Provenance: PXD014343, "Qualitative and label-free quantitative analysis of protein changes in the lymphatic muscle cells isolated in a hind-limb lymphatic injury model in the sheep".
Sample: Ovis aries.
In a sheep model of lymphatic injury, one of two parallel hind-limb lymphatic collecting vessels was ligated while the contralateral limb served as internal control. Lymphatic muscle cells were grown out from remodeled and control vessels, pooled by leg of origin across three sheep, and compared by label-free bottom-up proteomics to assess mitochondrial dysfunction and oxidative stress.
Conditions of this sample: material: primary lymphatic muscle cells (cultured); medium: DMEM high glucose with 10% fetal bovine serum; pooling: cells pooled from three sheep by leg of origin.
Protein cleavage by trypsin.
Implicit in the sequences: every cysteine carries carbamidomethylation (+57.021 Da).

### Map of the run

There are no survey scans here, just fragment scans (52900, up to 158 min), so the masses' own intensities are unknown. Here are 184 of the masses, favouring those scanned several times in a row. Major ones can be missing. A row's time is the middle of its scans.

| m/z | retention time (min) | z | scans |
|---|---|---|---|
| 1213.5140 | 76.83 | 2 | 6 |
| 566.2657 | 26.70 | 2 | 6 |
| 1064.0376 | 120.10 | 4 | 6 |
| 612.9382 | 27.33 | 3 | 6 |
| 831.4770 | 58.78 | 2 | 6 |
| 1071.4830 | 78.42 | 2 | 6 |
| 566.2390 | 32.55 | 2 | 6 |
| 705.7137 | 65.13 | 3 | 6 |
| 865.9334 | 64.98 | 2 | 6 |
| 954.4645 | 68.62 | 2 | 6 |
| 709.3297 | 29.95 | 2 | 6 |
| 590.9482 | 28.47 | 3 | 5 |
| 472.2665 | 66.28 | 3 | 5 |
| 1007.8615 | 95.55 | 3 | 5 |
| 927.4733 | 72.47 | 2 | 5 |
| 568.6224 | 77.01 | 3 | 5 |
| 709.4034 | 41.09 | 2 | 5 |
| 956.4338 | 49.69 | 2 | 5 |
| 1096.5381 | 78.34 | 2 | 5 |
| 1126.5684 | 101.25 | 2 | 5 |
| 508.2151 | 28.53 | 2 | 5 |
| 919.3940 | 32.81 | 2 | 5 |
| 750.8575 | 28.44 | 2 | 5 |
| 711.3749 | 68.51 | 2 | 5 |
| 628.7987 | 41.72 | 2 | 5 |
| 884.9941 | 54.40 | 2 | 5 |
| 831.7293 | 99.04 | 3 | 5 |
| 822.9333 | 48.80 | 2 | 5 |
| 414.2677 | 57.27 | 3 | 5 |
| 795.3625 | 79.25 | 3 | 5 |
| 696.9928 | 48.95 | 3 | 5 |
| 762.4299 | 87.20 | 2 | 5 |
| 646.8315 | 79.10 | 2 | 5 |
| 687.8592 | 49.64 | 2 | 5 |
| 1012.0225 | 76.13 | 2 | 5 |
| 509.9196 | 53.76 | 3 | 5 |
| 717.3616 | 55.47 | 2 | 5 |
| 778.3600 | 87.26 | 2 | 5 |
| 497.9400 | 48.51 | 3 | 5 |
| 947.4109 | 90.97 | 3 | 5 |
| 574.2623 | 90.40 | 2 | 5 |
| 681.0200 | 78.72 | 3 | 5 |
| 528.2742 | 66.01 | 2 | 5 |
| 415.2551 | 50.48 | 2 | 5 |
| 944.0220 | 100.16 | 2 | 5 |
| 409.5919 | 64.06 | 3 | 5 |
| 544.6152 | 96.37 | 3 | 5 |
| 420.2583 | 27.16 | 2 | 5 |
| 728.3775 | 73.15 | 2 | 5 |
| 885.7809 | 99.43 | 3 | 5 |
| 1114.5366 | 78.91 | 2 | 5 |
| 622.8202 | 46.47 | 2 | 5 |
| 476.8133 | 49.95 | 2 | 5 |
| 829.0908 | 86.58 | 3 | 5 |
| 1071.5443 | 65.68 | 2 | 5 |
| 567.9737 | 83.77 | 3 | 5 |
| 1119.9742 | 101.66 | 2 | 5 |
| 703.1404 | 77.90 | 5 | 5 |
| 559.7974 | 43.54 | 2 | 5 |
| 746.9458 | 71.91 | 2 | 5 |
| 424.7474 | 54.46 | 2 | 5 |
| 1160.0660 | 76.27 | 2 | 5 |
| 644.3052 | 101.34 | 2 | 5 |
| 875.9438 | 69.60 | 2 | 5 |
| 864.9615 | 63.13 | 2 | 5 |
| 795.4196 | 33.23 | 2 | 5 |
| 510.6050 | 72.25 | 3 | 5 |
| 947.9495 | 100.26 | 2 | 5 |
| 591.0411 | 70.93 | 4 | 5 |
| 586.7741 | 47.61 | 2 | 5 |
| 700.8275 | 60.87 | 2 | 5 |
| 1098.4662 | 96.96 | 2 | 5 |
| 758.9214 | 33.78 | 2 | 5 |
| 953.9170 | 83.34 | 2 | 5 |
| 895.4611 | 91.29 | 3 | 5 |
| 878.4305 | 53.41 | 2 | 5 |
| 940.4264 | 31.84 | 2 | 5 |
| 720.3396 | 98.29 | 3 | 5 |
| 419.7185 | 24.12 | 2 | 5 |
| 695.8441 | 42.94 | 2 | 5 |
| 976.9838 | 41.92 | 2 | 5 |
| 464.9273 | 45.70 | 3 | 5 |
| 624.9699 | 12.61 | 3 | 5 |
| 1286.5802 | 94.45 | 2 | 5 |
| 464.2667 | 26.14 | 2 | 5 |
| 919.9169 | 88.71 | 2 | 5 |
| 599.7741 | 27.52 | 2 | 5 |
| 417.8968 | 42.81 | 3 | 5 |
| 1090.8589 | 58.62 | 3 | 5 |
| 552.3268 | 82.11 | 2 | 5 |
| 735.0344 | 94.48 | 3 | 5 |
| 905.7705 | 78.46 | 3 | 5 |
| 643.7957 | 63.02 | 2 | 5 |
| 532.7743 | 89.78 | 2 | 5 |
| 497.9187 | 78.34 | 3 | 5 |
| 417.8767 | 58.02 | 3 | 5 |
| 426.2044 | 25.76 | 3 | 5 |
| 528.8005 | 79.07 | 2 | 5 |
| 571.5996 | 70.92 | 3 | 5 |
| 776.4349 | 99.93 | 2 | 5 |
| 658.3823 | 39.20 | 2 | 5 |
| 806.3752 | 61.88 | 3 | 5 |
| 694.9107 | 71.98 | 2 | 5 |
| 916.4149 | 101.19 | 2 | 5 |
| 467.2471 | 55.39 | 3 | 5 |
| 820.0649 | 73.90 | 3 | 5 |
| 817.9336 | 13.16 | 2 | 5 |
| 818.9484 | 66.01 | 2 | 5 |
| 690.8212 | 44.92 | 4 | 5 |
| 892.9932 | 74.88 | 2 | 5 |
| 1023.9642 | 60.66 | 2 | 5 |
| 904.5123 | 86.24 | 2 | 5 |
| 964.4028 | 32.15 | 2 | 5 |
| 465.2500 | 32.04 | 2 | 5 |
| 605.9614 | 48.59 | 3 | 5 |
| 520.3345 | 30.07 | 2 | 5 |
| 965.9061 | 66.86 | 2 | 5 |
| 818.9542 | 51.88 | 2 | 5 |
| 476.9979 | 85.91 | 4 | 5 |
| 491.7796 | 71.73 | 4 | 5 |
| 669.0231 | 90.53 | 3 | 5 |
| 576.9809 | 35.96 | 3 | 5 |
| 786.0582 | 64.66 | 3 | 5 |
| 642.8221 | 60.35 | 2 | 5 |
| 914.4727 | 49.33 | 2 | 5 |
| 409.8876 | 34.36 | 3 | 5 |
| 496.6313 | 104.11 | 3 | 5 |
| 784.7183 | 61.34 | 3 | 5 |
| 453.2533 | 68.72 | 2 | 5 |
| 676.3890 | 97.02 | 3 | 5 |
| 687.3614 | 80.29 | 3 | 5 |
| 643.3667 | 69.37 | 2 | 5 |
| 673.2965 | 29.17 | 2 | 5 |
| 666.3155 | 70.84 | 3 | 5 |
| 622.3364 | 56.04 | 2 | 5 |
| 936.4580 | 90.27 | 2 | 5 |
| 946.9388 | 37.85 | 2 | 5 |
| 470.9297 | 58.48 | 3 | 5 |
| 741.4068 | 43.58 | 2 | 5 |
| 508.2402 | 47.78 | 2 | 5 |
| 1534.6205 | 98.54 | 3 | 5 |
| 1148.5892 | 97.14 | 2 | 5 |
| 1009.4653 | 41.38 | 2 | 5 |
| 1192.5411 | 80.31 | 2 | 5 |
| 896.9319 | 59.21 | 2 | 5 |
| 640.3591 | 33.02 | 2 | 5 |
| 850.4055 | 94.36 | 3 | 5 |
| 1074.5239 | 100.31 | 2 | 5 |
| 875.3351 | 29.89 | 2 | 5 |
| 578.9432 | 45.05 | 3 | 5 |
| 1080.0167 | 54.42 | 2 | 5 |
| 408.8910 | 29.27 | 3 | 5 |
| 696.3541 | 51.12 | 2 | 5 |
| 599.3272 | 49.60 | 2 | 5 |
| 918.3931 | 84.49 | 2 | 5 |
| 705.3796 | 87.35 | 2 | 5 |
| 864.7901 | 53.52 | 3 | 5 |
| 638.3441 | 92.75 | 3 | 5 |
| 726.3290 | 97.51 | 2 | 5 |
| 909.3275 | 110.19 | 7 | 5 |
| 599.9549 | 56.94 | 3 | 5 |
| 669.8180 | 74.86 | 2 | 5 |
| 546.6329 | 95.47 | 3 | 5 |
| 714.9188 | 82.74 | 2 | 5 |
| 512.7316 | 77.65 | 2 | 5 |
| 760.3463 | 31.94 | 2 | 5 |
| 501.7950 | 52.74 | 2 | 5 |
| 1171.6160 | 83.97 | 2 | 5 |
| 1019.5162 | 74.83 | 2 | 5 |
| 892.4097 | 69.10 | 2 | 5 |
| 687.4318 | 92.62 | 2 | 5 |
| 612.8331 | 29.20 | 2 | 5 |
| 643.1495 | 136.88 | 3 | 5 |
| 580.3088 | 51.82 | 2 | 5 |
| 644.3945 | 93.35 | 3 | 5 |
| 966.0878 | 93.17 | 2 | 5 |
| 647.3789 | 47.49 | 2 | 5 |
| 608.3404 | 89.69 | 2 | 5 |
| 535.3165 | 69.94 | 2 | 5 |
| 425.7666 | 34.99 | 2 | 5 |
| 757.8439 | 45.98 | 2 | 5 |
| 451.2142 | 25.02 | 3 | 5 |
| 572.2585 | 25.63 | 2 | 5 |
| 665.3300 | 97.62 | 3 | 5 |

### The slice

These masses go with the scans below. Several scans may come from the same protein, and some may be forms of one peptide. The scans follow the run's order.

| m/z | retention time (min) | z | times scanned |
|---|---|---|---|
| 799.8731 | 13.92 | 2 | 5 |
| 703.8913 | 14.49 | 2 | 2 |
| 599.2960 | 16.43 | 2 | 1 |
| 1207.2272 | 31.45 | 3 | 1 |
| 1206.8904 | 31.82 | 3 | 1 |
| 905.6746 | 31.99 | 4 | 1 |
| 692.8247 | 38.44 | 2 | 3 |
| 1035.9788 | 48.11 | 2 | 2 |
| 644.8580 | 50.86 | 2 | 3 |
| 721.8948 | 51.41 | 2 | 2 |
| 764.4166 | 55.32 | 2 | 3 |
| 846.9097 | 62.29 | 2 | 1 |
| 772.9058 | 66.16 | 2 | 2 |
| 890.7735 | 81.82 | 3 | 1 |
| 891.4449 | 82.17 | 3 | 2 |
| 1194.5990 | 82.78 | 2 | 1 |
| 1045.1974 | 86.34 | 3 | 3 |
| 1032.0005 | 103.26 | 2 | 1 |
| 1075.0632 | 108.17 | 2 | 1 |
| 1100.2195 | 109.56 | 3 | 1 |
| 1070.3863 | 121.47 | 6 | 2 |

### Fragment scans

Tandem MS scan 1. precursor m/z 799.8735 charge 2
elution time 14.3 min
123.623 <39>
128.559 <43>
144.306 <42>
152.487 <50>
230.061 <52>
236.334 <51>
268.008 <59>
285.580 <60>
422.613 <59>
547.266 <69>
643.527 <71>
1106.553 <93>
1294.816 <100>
What it could be:
* EFMNLRPFACDAK (prob. 0.60)
Protein: Lymphocyte antigen 75 (JEQ12_009582, A0A836ANG8), if the peptide is right
Explained peaks:
1106.553: b9

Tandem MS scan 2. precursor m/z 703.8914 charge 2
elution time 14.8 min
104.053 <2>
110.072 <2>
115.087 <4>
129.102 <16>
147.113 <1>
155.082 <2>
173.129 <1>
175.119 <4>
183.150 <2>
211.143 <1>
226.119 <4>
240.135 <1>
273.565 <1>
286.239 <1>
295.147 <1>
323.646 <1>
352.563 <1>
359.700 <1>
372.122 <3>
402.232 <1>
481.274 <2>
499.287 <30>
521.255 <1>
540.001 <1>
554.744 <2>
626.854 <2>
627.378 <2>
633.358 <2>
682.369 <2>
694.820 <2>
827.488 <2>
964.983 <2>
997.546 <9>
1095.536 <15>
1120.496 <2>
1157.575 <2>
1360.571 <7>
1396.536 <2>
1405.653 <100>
What it could be:
* AAGPIGNAQKPPTGK (prob. 0.90)
Protein: Microtubule associated protein 4 (MAP4, A0AC11D9J4)
Explained peaks:
115.087: a2
129.102: y1-H2O
147.113: y1
226.119: internal AGP
402.232: y4
481.274: y5-H2O
499.287: y5
627.378: y6
997.546: y10

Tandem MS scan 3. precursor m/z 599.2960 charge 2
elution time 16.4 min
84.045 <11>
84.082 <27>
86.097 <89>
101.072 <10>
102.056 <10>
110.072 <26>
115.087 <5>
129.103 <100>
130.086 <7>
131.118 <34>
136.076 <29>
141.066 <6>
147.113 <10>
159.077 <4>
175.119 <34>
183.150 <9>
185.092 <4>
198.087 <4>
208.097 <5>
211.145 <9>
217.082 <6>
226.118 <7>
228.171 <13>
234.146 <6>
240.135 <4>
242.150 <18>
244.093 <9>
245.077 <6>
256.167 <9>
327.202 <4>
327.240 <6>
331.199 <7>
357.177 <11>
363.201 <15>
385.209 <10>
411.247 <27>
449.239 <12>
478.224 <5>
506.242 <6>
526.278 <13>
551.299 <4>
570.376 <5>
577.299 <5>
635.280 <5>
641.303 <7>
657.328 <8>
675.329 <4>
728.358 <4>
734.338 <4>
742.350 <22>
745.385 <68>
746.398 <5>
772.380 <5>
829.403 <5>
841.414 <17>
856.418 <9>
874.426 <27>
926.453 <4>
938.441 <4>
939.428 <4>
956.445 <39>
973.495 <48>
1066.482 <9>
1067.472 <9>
What it could be:
* LQDVTDDHVR (prob. 0.99)
Protein: Flavin reductase (NADPH) (JEQ12_005320, A0A836CX33)
Explained peaks:
84.045: Imm-Q-NH3
86.097: Imm-L/I
101.072: Imm-Q
110.072: Imm-H
175.119: y1
242.150: b2
357.177: b3
411.247: y3
526.278: y4
641.303: y5
742.350: y6
841.414: y7
938.441: y8-H2O
939.428: y8-NH3
956.445: y8
1067.472: y9-NH3

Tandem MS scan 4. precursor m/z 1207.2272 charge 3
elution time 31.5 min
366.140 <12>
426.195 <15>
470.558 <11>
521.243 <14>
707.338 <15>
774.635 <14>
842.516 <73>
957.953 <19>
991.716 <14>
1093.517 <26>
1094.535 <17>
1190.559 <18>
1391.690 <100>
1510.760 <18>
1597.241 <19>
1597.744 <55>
What it could be:
* SSGPPPPSGSSGNEAGAGAAAPASQHPTTGTGAVQTEAMK with an M+1 precursor (prob. 0.45)
* SSGPPPPSGSSGN(+0.98)EAGAGAAAPASQHPTTGTGAVQTEAMK (prob. 0.10)
Protein: Uncharacterized protein (JEQ12_006447, A0A6P3T9J6), if the peptide is right
Explained peaks (top candidate):
426.195: b5
521.243: internal PASQH
707.338: b8
1391.690: y14
1510.760: y15-H2O
1597.241: y35(2+)
1597.744: y35(2+) isotope

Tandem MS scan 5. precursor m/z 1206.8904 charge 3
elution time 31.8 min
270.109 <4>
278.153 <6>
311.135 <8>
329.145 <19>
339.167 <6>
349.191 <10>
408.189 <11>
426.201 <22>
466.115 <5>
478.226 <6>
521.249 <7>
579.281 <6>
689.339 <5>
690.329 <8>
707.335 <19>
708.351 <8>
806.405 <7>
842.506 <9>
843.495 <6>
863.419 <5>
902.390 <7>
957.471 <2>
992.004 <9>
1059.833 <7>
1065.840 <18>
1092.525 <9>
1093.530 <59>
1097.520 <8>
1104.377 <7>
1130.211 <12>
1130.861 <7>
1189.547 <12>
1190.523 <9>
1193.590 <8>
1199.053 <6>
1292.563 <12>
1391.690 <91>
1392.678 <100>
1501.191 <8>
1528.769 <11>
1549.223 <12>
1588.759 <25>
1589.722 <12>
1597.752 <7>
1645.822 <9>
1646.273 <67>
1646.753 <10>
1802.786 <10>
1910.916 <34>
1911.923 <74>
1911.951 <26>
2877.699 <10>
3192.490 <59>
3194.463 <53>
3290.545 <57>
What it could be:
* SSGPPPPSGSSGNEAGAGAAAPASQHPTTGTGAVQTEAMK (prob. 0.90)
Protein: Uncharacterized protein (JEQ12_006447, A0A6P3T9J6)
Explained peaks:
278.153: y2
311.135: b4-H2O
329.145: b4
339.167: internal SGPP
349.191: y3
408.189: b5-H2O
426.201: b5
478.226: y4
521.249: internal PASQH
579.281: y5
689.339: b8-H2O
707.335: b8
806.405: y7
863.419: y17-H2O(2+)
1092.525: y11
1193.590: y12
1292.563: b30(2+)
1391.690: y14
1528.769: y15
1588.759: y35-NH3(2+)
1911.923: y19
3290.545: y36

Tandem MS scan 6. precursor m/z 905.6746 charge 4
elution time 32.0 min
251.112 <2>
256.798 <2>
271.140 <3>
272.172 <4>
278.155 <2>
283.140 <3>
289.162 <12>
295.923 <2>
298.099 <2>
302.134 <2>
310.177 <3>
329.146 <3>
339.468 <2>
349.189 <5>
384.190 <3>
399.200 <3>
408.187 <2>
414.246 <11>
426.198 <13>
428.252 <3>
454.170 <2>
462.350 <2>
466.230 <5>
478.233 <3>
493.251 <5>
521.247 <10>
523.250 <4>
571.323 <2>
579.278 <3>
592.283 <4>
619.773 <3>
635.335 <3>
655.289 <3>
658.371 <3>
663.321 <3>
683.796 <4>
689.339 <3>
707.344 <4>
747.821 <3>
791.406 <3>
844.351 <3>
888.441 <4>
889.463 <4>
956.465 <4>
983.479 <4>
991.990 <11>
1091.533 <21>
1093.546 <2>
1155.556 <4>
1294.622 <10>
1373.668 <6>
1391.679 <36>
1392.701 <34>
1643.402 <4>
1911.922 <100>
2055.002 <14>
What it could be:
* SSGPPPPSGSSGNEAGAGAAAPASQHPTTGTGAVQTEAMK with an M+1 precursor (prob. 0.90)
Protein: Uncharacterized protein (JEQ12_006447, A0A6P3T9J6)
Explained peaks:
271.140: internal AGAA
278.155: y2
302.134: internal TEA
329.146: b4
349.189: y3
384.190: internal PASQ
408.187: b5-H2O
426.198: b5
478.233: y4
521.247: internal PASQH
523.250: b6
579.278: y5
689.339: y6-H2O
707.344: b8
956.465: y19(2+)
983.479: y20-NH3(2+)
991.990: y20(2+)
1091.533: y23(2+)
1155.556: y25(2+)
1294.622: y13
1373.668: y14-H2O
1391.679: y14
1911.922: y19

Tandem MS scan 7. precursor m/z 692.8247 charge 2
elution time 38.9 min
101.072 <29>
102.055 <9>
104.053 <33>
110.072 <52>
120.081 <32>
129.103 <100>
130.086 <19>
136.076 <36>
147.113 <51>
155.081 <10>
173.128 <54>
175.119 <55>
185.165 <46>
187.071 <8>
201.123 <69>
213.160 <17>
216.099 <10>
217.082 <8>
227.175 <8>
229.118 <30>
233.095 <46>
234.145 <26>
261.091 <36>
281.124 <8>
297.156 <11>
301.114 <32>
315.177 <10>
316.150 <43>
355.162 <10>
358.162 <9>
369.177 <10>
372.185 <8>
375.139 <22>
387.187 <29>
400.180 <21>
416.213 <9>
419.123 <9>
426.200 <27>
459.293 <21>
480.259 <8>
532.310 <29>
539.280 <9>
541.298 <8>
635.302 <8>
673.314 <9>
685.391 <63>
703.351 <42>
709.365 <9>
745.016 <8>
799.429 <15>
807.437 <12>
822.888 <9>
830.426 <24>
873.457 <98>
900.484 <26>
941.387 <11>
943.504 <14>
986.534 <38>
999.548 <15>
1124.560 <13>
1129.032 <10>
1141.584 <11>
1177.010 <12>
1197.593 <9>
What it could be:
* METSEFQGLQSK (prob. 0.90)
Protein: IKBKB interacting protein (IKBIP, A0AC11BHE9)
Explained peaks:
101.072: Imm-Q
102.055: Imm-E
104.053: Imm-M
120.081: Imm-F
129.103: y1-H2O
130.086: y1-NH3
147.113: y1
233.095: a2
234.145: y2
261.091: b2
532.310: y5
807.437: y7
1124.560: y10
Likely interfering peptide: SLDAVSQPAQELK [z=2] - b2 201.123, b3 316.150, b4 387.187, y6 685.391, y8 900.484, y9 999.548

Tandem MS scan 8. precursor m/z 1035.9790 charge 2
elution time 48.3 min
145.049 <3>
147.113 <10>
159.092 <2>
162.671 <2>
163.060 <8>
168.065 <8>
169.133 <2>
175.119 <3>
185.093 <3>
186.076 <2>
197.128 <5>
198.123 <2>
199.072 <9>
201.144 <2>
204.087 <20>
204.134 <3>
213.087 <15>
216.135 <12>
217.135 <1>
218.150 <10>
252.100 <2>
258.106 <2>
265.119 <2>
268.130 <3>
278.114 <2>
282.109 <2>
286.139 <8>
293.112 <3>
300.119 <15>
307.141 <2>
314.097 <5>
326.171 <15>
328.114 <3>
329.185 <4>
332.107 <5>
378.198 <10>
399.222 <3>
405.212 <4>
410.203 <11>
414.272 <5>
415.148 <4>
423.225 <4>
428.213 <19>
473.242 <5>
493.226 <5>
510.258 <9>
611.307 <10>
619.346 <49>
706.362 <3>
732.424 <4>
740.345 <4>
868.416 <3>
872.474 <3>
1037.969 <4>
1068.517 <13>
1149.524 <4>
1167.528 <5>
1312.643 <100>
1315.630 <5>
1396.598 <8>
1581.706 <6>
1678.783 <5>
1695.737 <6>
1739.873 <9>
What it could be:
* DTDPDSKPFSLQETYEAK (prob. 0.99)
Protein: Septin (JEQ12_017534, A0A6P7E759)
Explained peaks:
147.113: y1
199.072: b2-H2O
218.150: y2
282.109: internal PDS-H2O
300.119: internal PDS
314.097: b3-H2O
328.114: internal DPD
329.185: y3-H2O
332.107: b3
415.148: internal DPDS
428.213: internal PDSK
493.226: y4-NH3
510.258: y4
611.307: y5
740.345: y6
868.416: y7
1068.517: y9
1312.643: y11
1739.873: y15

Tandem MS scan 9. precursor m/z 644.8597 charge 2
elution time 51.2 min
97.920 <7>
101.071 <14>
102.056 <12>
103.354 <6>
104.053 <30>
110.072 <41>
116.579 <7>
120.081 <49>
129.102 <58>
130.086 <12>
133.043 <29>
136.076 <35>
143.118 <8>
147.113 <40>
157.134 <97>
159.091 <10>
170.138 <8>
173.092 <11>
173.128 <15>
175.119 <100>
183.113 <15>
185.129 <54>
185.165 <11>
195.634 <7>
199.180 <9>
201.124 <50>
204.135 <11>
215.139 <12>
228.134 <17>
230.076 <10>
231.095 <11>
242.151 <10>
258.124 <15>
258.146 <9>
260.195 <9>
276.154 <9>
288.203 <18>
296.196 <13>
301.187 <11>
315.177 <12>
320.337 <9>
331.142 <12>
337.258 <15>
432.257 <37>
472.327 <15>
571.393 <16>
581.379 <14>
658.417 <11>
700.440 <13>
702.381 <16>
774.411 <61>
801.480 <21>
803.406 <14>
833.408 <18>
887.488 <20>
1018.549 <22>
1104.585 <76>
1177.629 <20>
What it could be:
* ALSSETEVALIR (prob. 0.99)
Protein: Microtubule associated protein 4 (MAP4, A0AC11D9J4)
Explained peaks:
102.056: Imm-E
157.134: a2
175.119: y1
185.129: b2
288.203: y2
472.327: y4
571.393: y5
700.440: y6
801.480: y7
1104.585: y10

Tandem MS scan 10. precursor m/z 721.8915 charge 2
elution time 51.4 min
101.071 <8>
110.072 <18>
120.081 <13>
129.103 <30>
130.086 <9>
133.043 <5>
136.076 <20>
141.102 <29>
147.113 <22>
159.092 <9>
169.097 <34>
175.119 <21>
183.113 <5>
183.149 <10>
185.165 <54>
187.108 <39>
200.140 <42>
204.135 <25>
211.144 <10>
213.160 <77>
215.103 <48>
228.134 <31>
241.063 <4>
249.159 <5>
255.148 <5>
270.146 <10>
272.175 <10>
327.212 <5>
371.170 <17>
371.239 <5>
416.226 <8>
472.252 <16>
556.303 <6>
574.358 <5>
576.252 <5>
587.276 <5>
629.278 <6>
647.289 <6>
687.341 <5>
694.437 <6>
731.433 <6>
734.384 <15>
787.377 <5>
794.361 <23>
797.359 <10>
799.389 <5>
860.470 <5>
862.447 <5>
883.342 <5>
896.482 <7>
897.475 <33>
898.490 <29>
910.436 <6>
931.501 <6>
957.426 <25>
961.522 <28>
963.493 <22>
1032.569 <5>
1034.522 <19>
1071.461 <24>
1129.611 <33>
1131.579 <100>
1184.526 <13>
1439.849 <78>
What it could be:
* DVVPATETEVALAK (prob. 0.99)
Protein: Microtubule associated protein 4 (MAP4, A0AC11D9J4)
Explained peaks:
129.103: y1-H2O
130.086: y1-NH3
147.113: y1
187.108: a2
200.140: y2-H2O
215.103: b2
556.303: y11-H2O(2+)
731.433: y7
860.470: y8
961.522: y9
1129.611: y11

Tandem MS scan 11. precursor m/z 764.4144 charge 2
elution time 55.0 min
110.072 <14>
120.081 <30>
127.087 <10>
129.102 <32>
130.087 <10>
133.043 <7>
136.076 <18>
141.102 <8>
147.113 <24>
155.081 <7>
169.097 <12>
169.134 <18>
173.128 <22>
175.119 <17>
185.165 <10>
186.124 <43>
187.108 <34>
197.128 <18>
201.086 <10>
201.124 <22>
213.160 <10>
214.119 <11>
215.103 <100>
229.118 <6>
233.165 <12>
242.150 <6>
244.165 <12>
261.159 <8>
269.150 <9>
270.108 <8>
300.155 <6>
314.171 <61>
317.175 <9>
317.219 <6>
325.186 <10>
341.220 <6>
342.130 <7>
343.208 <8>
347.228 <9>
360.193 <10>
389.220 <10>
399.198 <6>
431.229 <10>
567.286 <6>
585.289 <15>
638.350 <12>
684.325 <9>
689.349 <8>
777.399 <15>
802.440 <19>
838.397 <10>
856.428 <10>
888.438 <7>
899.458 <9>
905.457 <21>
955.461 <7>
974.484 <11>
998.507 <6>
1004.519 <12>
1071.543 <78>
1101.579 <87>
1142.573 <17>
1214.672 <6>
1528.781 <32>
What it could be:
* DVVLPVQTEETAVK (prob. 0.99)
Protein: Microtubule associated protein 4 (MAP4, A0AC11D9J4)
Explained peaks:
129.102: y1-H2O
130.087: y1-NH3
147.113: y1
187.108: a2
215.103: b2
314.171: b3
317.219: y3
325.186: internal PVQ
684.325: internal PVQTEE
777.399: y7
888.438: y8-NH3
905.457: y8
1004.519: y9
1101.579: y10
1214.672: y11

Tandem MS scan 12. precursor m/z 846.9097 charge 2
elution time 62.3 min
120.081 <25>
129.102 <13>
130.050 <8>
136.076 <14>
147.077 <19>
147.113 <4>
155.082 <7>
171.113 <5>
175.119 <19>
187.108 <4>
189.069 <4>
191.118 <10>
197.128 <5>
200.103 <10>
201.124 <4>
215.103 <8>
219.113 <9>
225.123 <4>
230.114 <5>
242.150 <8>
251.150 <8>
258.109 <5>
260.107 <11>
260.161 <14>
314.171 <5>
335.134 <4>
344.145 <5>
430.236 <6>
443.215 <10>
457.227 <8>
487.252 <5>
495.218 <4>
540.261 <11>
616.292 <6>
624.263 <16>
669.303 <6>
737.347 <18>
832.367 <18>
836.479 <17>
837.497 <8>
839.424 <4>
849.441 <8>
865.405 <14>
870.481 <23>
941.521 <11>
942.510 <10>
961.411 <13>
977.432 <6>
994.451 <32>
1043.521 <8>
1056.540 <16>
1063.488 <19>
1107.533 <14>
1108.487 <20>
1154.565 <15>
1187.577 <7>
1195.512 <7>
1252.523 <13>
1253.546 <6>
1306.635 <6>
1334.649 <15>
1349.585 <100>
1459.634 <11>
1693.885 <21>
What it could be:
* MGAVFMDAPVSGGVGAAR (prob. 0.90)
Protein: 3-hydroxyisobutyrate dehydrogenase, mitochondrial (JEQ12_015583, A0A6P7E1E3)
Explained peaks:
120.081: Imm-F
175.119: y1
189.069: b2
260.107: b3
870.481: y10
941.521: y11
1056.540: y12
1187.577: y13
1334.649: y14

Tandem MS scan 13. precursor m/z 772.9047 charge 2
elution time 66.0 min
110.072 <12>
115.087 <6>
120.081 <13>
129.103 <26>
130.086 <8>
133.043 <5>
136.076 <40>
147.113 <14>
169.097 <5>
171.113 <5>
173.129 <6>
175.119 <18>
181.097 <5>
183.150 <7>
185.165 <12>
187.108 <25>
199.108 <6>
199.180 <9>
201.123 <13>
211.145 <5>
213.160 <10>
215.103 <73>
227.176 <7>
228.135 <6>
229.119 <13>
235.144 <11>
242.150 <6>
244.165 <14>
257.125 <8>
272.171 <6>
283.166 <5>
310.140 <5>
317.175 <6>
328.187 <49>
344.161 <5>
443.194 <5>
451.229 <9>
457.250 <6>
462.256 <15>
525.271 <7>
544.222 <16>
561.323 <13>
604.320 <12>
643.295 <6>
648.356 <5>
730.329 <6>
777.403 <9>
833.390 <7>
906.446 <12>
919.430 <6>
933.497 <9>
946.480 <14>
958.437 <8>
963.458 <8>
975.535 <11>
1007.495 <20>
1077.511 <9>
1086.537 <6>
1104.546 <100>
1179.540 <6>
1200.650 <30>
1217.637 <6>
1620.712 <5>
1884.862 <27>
What it could be:
* DVILPTETDVSLDK (prob. 0.99)
Protein: Microtubule associated protein 4 (MAP4, A0AC11D9J4)
Explained peaks:
129.103: y1-H2O
130.086: y1-NH3
147.113: y1
171.113: internal PT-CO
173.129: internal SL-CO
181.097: internal PT-H2O
183.150: internal LP-CO
185.165: internal VI-CO
187.108: a2
199.108: internal PT
199.180: internal IL-CO
201.123: internal SL
211.145: internal LP
213.160: internal VI
215.103: b2
227.176: internal IL
229.119: internal LD
328.187: b3
462.256: y4
561.323: y5
643.295: internal PTETDV
777.403: y7
906.446: y8
1007.495: y9
1086.537: y10-H2O
1104.546: y10
1217.637: y11

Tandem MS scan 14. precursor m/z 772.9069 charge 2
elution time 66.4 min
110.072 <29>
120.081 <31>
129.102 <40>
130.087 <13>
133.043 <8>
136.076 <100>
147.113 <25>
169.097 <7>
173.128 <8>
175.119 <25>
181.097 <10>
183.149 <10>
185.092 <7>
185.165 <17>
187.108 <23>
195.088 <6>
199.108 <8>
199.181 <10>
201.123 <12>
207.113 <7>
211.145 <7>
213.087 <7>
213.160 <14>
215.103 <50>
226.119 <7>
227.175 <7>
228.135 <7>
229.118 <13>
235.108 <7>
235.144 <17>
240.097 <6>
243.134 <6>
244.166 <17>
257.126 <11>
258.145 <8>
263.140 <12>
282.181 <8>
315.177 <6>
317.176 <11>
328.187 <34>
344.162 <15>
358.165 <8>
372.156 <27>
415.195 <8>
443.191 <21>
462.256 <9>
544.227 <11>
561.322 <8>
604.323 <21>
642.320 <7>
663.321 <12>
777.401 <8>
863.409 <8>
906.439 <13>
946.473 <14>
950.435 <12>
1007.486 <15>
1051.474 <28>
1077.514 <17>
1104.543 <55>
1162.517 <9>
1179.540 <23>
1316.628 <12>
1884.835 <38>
Same precursor as scan 13 and at about the same time. Shared peaks include scan 13's b3, y1, y4, y5, y7, y8, y9 and y10.
What it could be:
* DVILPTETDVSLDK (prob. 0.99)
Protein: Microtubule associated protein 4 (MAP4, A0AC11D9J4)
Explained peaks:
129.102: y1-H2O
130.087: y1-NH3
147.113: y1
187.108: a2
215.103: b2
328.187: b3
462.256: y4
544.227: internal PTETD
561.322: y5
777.401: y7
906.439: y8
1007.486: y9
1104.543: y10

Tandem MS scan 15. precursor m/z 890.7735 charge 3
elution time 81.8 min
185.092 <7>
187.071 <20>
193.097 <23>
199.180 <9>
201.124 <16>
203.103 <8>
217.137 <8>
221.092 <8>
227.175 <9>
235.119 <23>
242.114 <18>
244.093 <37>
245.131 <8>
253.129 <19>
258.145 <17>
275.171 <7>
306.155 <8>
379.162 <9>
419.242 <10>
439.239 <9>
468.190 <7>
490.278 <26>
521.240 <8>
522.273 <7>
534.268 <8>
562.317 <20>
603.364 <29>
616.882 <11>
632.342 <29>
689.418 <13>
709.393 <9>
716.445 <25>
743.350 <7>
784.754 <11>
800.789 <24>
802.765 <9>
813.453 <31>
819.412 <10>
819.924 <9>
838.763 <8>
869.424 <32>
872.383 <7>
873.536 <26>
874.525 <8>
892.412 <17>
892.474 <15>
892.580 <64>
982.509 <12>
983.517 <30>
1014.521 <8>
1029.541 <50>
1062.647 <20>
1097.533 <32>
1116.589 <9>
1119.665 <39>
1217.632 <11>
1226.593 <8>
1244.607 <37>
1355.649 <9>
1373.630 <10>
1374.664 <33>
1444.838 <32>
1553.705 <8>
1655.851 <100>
What it could be:
* SLQDEGQSAVPPLMTSPEAVVAMGQK (prob. 0.90)
Protein: Microtubule associated protein 4 (MAP4, A0AC11D9J4)
Explained peaks:
201.124: b2
258.145: y2-NH3
275.171: y2
439.239: internal PPLM
534.268: y5
819.412: y16-H2O(2+)
819.924: y16-NH3(2+)
1029.541: y10
1116.589: y11
1217.632: y12
1226.593: y24-H2O(2+)
1655.851: y16
Likely interfering peptide: DAGYEFDICFTSVQK [z=2] - b2 187.071, b3 244.093, y5 562.317, y6 709.393, y7 869.424, y8 982.509, y9 1097.533, y10 1244.607

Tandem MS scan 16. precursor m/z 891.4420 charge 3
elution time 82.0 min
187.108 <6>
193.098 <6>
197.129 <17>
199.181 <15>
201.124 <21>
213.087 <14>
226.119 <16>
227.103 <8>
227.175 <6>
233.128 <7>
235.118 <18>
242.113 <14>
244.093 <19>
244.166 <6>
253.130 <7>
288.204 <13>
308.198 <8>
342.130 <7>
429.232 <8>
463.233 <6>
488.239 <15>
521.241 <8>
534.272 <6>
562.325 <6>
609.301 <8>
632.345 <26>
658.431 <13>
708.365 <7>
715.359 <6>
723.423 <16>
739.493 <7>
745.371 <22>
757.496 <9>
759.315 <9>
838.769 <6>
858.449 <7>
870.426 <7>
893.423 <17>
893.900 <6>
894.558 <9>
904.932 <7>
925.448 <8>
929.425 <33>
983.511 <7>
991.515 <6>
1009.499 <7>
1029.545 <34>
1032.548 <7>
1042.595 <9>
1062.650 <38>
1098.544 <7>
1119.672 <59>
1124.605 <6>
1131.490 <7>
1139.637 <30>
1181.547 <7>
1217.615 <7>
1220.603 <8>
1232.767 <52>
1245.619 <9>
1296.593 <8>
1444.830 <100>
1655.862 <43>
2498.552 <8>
What it could be:
* SLQDEGQSAVPPLMTSPEAVVAMGQK with an M+2 precursor (prob. 0.25)
* SLQDEGQ(+0.98)SAVPPLMTSPEAVVAMGQK with an M+1 precursor (prob. 0.20)
* SLQ(+0.98)DEGQSAVPPLMTSPEAVVAMGQK with an M+1 precursor (prob. 0.15)
Protein: Microtubule associated protein 4 (MAP4, A0AC11D9J4), if the peptide is right
Explained peaks (top candidate):
201.124: b2
463.233: y4
534.272: y5
1029.545: y10
1098.544: y11-H2O
1217.615: y12
1655.862: y16

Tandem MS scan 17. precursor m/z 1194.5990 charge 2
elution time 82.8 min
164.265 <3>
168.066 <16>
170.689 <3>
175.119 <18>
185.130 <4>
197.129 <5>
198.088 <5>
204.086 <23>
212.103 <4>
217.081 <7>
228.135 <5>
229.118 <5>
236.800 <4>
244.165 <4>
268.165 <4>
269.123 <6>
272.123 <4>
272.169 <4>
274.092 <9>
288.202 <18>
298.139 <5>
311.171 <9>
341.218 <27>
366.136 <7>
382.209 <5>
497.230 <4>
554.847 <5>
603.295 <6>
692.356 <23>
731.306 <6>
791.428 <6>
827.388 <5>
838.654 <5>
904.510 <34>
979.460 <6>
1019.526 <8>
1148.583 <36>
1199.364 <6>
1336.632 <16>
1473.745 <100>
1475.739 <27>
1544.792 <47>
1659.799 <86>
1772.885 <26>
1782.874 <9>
What it could be:
* GAASLSEIDAPLDEDIVSSTEIR (prob. 0.90)
Protein: Microtubule associated protein 4 (MAP4, A0AC11D9J4)
Explained peaks:
175.119: y1
217.081: internal SE
229.118: internal ID
269.123: b4-H2O
288.202: y2
382.209: b5-H2O
692.356: y6
791.428: y7
904.510: y8
1019.526: y9
1148.583: y10
1473.745: y13
1544.792: y14
1659.799: y15
1772.885: y16

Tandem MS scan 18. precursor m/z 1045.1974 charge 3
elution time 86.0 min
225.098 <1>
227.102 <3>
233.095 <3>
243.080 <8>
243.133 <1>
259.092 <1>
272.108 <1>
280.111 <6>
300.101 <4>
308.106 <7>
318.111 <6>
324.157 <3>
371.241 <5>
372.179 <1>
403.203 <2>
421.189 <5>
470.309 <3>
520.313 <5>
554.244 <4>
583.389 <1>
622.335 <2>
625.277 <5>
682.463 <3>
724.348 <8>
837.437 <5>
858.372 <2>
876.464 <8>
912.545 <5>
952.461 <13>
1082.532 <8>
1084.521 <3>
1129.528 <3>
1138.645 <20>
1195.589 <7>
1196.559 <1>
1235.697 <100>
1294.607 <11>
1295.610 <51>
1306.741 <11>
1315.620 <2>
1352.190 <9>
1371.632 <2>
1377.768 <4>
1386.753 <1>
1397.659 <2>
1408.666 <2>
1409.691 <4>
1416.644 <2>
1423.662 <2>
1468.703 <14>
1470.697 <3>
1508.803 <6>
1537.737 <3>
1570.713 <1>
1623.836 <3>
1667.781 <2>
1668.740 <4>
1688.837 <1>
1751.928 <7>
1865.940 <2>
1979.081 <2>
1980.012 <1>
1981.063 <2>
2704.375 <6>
What it could be:
* EMGLPPETEAVLDKDMAAPPETEVIVPVR (prob. 0.99)
Protein: Microtubule associated protein 4 (MAP4, A0AC11D9J4)
Explained peaks:
227.102: internal PE
233.095: a2
243.080: b2-H2O
300.101: b3-H2O
318.111: b3
324.157: internal PPE
371.241: y3
470.309: y4
554.244: internal PPETE
583.389: y5
625.277: internal PPETEA
682.463: y6
876.464: y16(2+)
912.545: y8
1138.645: y10
1235.697: y11
1306.741: y12
1352.190: y25(2+)
1377.768: y13
1508.803: y14
1623.836: y15
1751.928: y16
1980.012: y18

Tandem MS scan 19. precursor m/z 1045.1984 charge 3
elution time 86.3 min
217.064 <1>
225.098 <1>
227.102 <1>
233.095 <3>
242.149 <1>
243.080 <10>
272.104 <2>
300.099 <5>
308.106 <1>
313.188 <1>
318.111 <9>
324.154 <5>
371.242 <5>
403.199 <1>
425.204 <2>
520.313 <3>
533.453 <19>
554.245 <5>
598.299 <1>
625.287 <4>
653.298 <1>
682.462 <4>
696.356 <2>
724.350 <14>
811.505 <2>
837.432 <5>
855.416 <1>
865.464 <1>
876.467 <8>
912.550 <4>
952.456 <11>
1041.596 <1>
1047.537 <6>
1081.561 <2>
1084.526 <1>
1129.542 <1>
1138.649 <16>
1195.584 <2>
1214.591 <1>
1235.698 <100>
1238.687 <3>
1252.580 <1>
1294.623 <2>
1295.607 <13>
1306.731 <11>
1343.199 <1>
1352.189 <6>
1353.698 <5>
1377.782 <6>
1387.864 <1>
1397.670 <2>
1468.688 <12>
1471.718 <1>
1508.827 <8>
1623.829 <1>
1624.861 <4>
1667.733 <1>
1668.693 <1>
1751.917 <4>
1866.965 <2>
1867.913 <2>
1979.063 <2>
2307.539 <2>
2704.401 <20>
Same precursor as scan 18 and at about the same time. Shared peaks include that scan's y11, y12, y13, y14, y15, y16, y16(2+) and y25(2+).
What it could be:
* EMGLPPETEAVLDKDMAAPPETEVIVPVR (prob. 0.99)
Protein: Microtubule associated protein 4 (MAP4, A0AC11D9J4)
Explained peaks:
227.102: internal PE
233.095: a2
243.080: b2-H2O
300.099: b3-H2O
318.111: b3
324.154: internal PPE
371.242: y3
425.204: internal PPET
554.245: internal PPETE
625.287: internal PPETEA
682.462: y6
811.505: y7
876.467: y16(2+)
912.550: y8
1041.596: y9
1138.649: y10
1235.698: y11
1306.731: y12
1343.199: y25-H2O(2+)
1352.189: y25(2+)
1377.782: y13
1471.718: b28-NH3(2+)
1508.827: y14
1623.829: y15
1751.917: y16
1866.965: y17

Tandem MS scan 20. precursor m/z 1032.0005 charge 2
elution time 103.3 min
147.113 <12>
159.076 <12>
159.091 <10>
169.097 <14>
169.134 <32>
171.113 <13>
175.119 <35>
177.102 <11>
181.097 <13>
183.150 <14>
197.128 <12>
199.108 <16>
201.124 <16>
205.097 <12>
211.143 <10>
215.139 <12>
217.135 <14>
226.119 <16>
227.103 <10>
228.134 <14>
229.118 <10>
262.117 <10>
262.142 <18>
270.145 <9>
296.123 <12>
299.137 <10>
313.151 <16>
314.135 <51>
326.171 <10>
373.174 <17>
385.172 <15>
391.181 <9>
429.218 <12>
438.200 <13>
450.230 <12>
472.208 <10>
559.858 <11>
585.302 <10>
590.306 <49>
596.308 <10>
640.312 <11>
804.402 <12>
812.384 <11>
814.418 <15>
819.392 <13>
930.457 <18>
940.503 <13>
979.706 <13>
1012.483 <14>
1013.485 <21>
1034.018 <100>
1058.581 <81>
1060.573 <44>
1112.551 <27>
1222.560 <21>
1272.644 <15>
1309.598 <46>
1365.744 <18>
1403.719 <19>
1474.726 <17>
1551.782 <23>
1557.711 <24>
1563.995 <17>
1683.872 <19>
What it could be:
* GFPTDAALDDIKEWLEDK (prob. 0.90)
Protein: La ribonucleoprotein (JEQ12_009537, A0A836ANE6)
Explained peaks:
147.113: y1
159.091: Imm-W
177.102: a2
205.097: b2
262.142: y2
373.174: y3-H2O
391.181: y3
819.392: y6
930.457: y7-NH3
1060.573: y8
1403.719: y11
1474.726: y12

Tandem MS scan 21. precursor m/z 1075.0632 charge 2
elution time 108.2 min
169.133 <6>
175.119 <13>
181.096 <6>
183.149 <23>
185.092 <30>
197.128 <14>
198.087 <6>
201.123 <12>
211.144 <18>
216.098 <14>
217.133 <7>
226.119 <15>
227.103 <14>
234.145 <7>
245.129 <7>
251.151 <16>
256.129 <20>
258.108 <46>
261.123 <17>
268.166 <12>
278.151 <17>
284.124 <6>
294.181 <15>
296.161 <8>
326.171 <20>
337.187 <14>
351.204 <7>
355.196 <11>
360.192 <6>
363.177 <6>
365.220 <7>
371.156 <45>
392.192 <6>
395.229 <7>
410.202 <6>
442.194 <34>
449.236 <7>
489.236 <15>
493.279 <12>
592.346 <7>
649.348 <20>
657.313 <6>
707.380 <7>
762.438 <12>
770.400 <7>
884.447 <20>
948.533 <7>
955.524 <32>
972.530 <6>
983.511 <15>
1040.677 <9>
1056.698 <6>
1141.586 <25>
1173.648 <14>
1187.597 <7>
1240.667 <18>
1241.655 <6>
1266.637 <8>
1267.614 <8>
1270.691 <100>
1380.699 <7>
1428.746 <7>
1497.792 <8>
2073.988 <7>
What it could be:
* (+42.01)-AAADAPLGSLVTGLYDVQAFK (prob. 0.99)
Protein: Uridine monophosphate synthetase (UMPS, A0AC11APK3)
Explained peaks:
185.092: b2
256.129: b3
258.108: internal AAD
268.166: internal PLG
284.124: internal DAP
294.181: y2
355.196: internal PLGS
365.220: y3
371.156: b4
442.194: b5
493.279: y4
592.346: y5
707.380: y6
983.511: y8
1141.586: y10
1240.667: y11
1497.792: y14

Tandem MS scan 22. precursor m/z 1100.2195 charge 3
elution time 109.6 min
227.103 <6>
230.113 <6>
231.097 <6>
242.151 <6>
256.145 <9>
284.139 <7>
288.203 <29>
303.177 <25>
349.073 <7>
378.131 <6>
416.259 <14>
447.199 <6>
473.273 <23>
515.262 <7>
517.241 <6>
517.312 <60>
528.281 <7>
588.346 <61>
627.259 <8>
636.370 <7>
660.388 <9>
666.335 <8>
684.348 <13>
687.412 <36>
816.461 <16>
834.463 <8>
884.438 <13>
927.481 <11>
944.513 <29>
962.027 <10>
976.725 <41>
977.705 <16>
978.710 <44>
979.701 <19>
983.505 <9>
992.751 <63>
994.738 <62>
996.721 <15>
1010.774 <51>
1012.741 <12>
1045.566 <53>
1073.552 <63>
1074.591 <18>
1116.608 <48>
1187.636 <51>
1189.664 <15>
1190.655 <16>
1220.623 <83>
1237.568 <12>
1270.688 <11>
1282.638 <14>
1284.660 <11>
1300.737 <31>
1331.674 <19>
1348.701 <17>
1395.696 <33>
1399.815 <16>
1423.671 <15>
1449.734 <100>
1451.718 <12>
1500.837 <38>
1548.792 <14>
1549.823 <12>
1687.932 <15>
What it could be:
* LASTESILQEATSSMSLVTQFEQEVATLQR with an M+1 precursor (prob. 0.80)
* LASTESILQ(+0.98)EATSSMSLVTQFEQEVATLQR (prob. 0.10)
Protein: IKBKB interacting protein (IKBIP, A0AC11BHE9)
Explained peaks (top candidate):
303.177: y2
416.259: y3
517.312: y4
528.281: y9-H2O(2+)
588.346: y5
666.335: y11-NH3(2+)
684.348: b7-H2O
687.412: y6
816.461: y7
927.481: y8-NH3
944.513: y8
1073.552: y9
1220.623: y10
1331.674: b13
1348.701: y11
1449.734: y12
1548.792: y13

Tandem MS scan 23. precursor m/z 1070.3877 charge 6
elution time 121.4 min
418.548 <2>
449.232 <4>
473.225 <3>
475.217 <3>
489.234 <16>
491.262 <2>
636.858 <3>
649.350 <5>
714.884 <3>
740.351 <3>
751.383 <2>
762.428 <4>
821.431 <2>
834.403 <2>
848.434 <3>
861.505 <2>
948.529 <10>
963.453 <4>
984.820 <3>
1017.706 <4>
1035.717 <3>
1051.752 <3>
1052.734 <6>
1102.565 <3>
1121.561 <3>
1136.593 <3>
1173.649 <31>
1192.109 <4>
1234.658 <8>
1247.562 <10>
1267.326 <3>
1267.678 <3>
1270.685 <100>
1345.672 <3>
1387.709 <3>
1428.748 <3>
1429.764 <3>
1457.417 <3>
What it could be: unknown

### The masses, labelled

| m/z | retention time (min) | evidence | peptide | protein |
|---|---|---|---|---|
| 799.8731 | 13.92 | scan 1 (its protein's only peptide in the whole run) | EFMNLRPFACDAK (uncertain) | Lymphocyte antigen 75 (A0A836ANG8), if the peptide is right (rests on one peptide) |
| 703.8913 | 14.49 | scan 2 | AAGPIGNAQKPPTGK | MAP4 |
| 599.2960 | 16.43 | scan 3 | LQDVTDDHVR | Flavin reductase (NADPH) (A0A836CX33) |
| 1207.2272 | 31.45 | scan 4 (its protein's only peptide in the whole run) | SSGPPPPSGSSGNEAGAGAAAPASQHPTTGTGAVQTEAMK with an M+1 precursor (only a guess) | Uncharacterized protein (A0A6P3T9J6), if the peptide is right (rests on one peptide) |
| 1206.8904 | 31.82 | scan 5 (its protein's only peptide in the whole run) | SSGPPPPSGSSGNEAGAGAAAPASQHPTTGTGAVQTEAMK | Uncharacterized protein (A0A6P3T9J6) (rests on one peptide) |
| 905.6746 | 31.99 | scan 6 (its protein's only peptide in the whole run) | SSGPPPPSGSSGNEAGAGAAAPASQHPTTGTGAVQTEAMK with an M+1 precursor | Uncharacterized protein (A0A6P3T9J6) (rests on one peptide) |
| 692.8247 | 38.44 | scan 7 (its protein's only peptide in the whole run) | METSEFQGLQSK | IKBIP (rests on one peptide) |
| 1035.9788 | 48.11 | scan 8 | DTDPDSKPFSLQETYEAK | Septin (A0A6P7E759) |
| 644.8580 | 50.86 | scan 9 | ALSSETEVALIR | MAP4 |
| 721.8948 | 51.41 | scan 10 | DVVPATETEVALAK | MAP4 |
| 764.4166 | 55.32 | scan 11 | DVVLPVQTEETAVK | MAP4 |
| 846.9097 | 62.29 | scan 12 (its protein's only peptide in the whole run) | MGAVFMDAPVSGGVGAAR | 3-hydroxyisobutyrate dehydrogenase, mitochondrial (A0A6P7E1E3) (rests on one peptide) |
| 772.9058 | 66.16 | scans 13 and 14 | DVILPTETDVSLDK | MAP4 |
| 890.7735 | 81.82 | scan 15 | SLQDEGQSAVPPLMTSPEAVVAMGQK | MAP4 |
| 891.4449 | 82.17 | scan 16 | SLQDEGQSAVPPLMTSPEAVVAMGQK with an M+2 precursor (only a guess) | MAP4, if the peptide is right |
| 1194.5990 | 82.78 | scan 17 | GAASLSEIDAPLDEDIVSSTEIR | MAP4 |
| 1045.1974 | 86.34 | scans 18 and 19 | EMGLPPETEAVLDKDMAAPPETEVIVPVR | MAP4 |
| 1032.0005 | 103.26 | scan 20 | GFPTDAALDDIKEWLEDK | La ribonucleoprotein (A0A836ANE6) |
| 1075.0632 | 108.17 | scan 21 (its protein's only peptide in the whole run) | (+42.01)-AAADAPLGSLVTGLYDVQAFK | UMPS (rests on one peptide) |
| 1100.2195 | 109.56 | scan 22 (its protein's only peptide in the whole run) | LASTESILQEATSSMSLVTQFEQEVATLQR with an M+1 precursor (uncertain) | IKBIP (rests on one peptide) |
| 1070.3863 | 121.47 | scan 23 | unlabelled | - |

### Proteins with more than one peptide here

- Scans 2, 9, 10, 11, 13, 14, 15, 17, 18 and 19: 8 peptides of Microtubule associated protein 4 (MAP4, A0AC11D9J4). These scans cover residues 265-278, 307-334, 385-407, 413-453, 560-585 and 2038-2052 of its 2213 residues. Scan 16 may belong here too.
- Scans 7 and 22: 2 peptides of IKBKB interacting protein (IKBIP, A0AC11BHE9). These scans cover residues 80-91 and 99-128 of its 376 residues.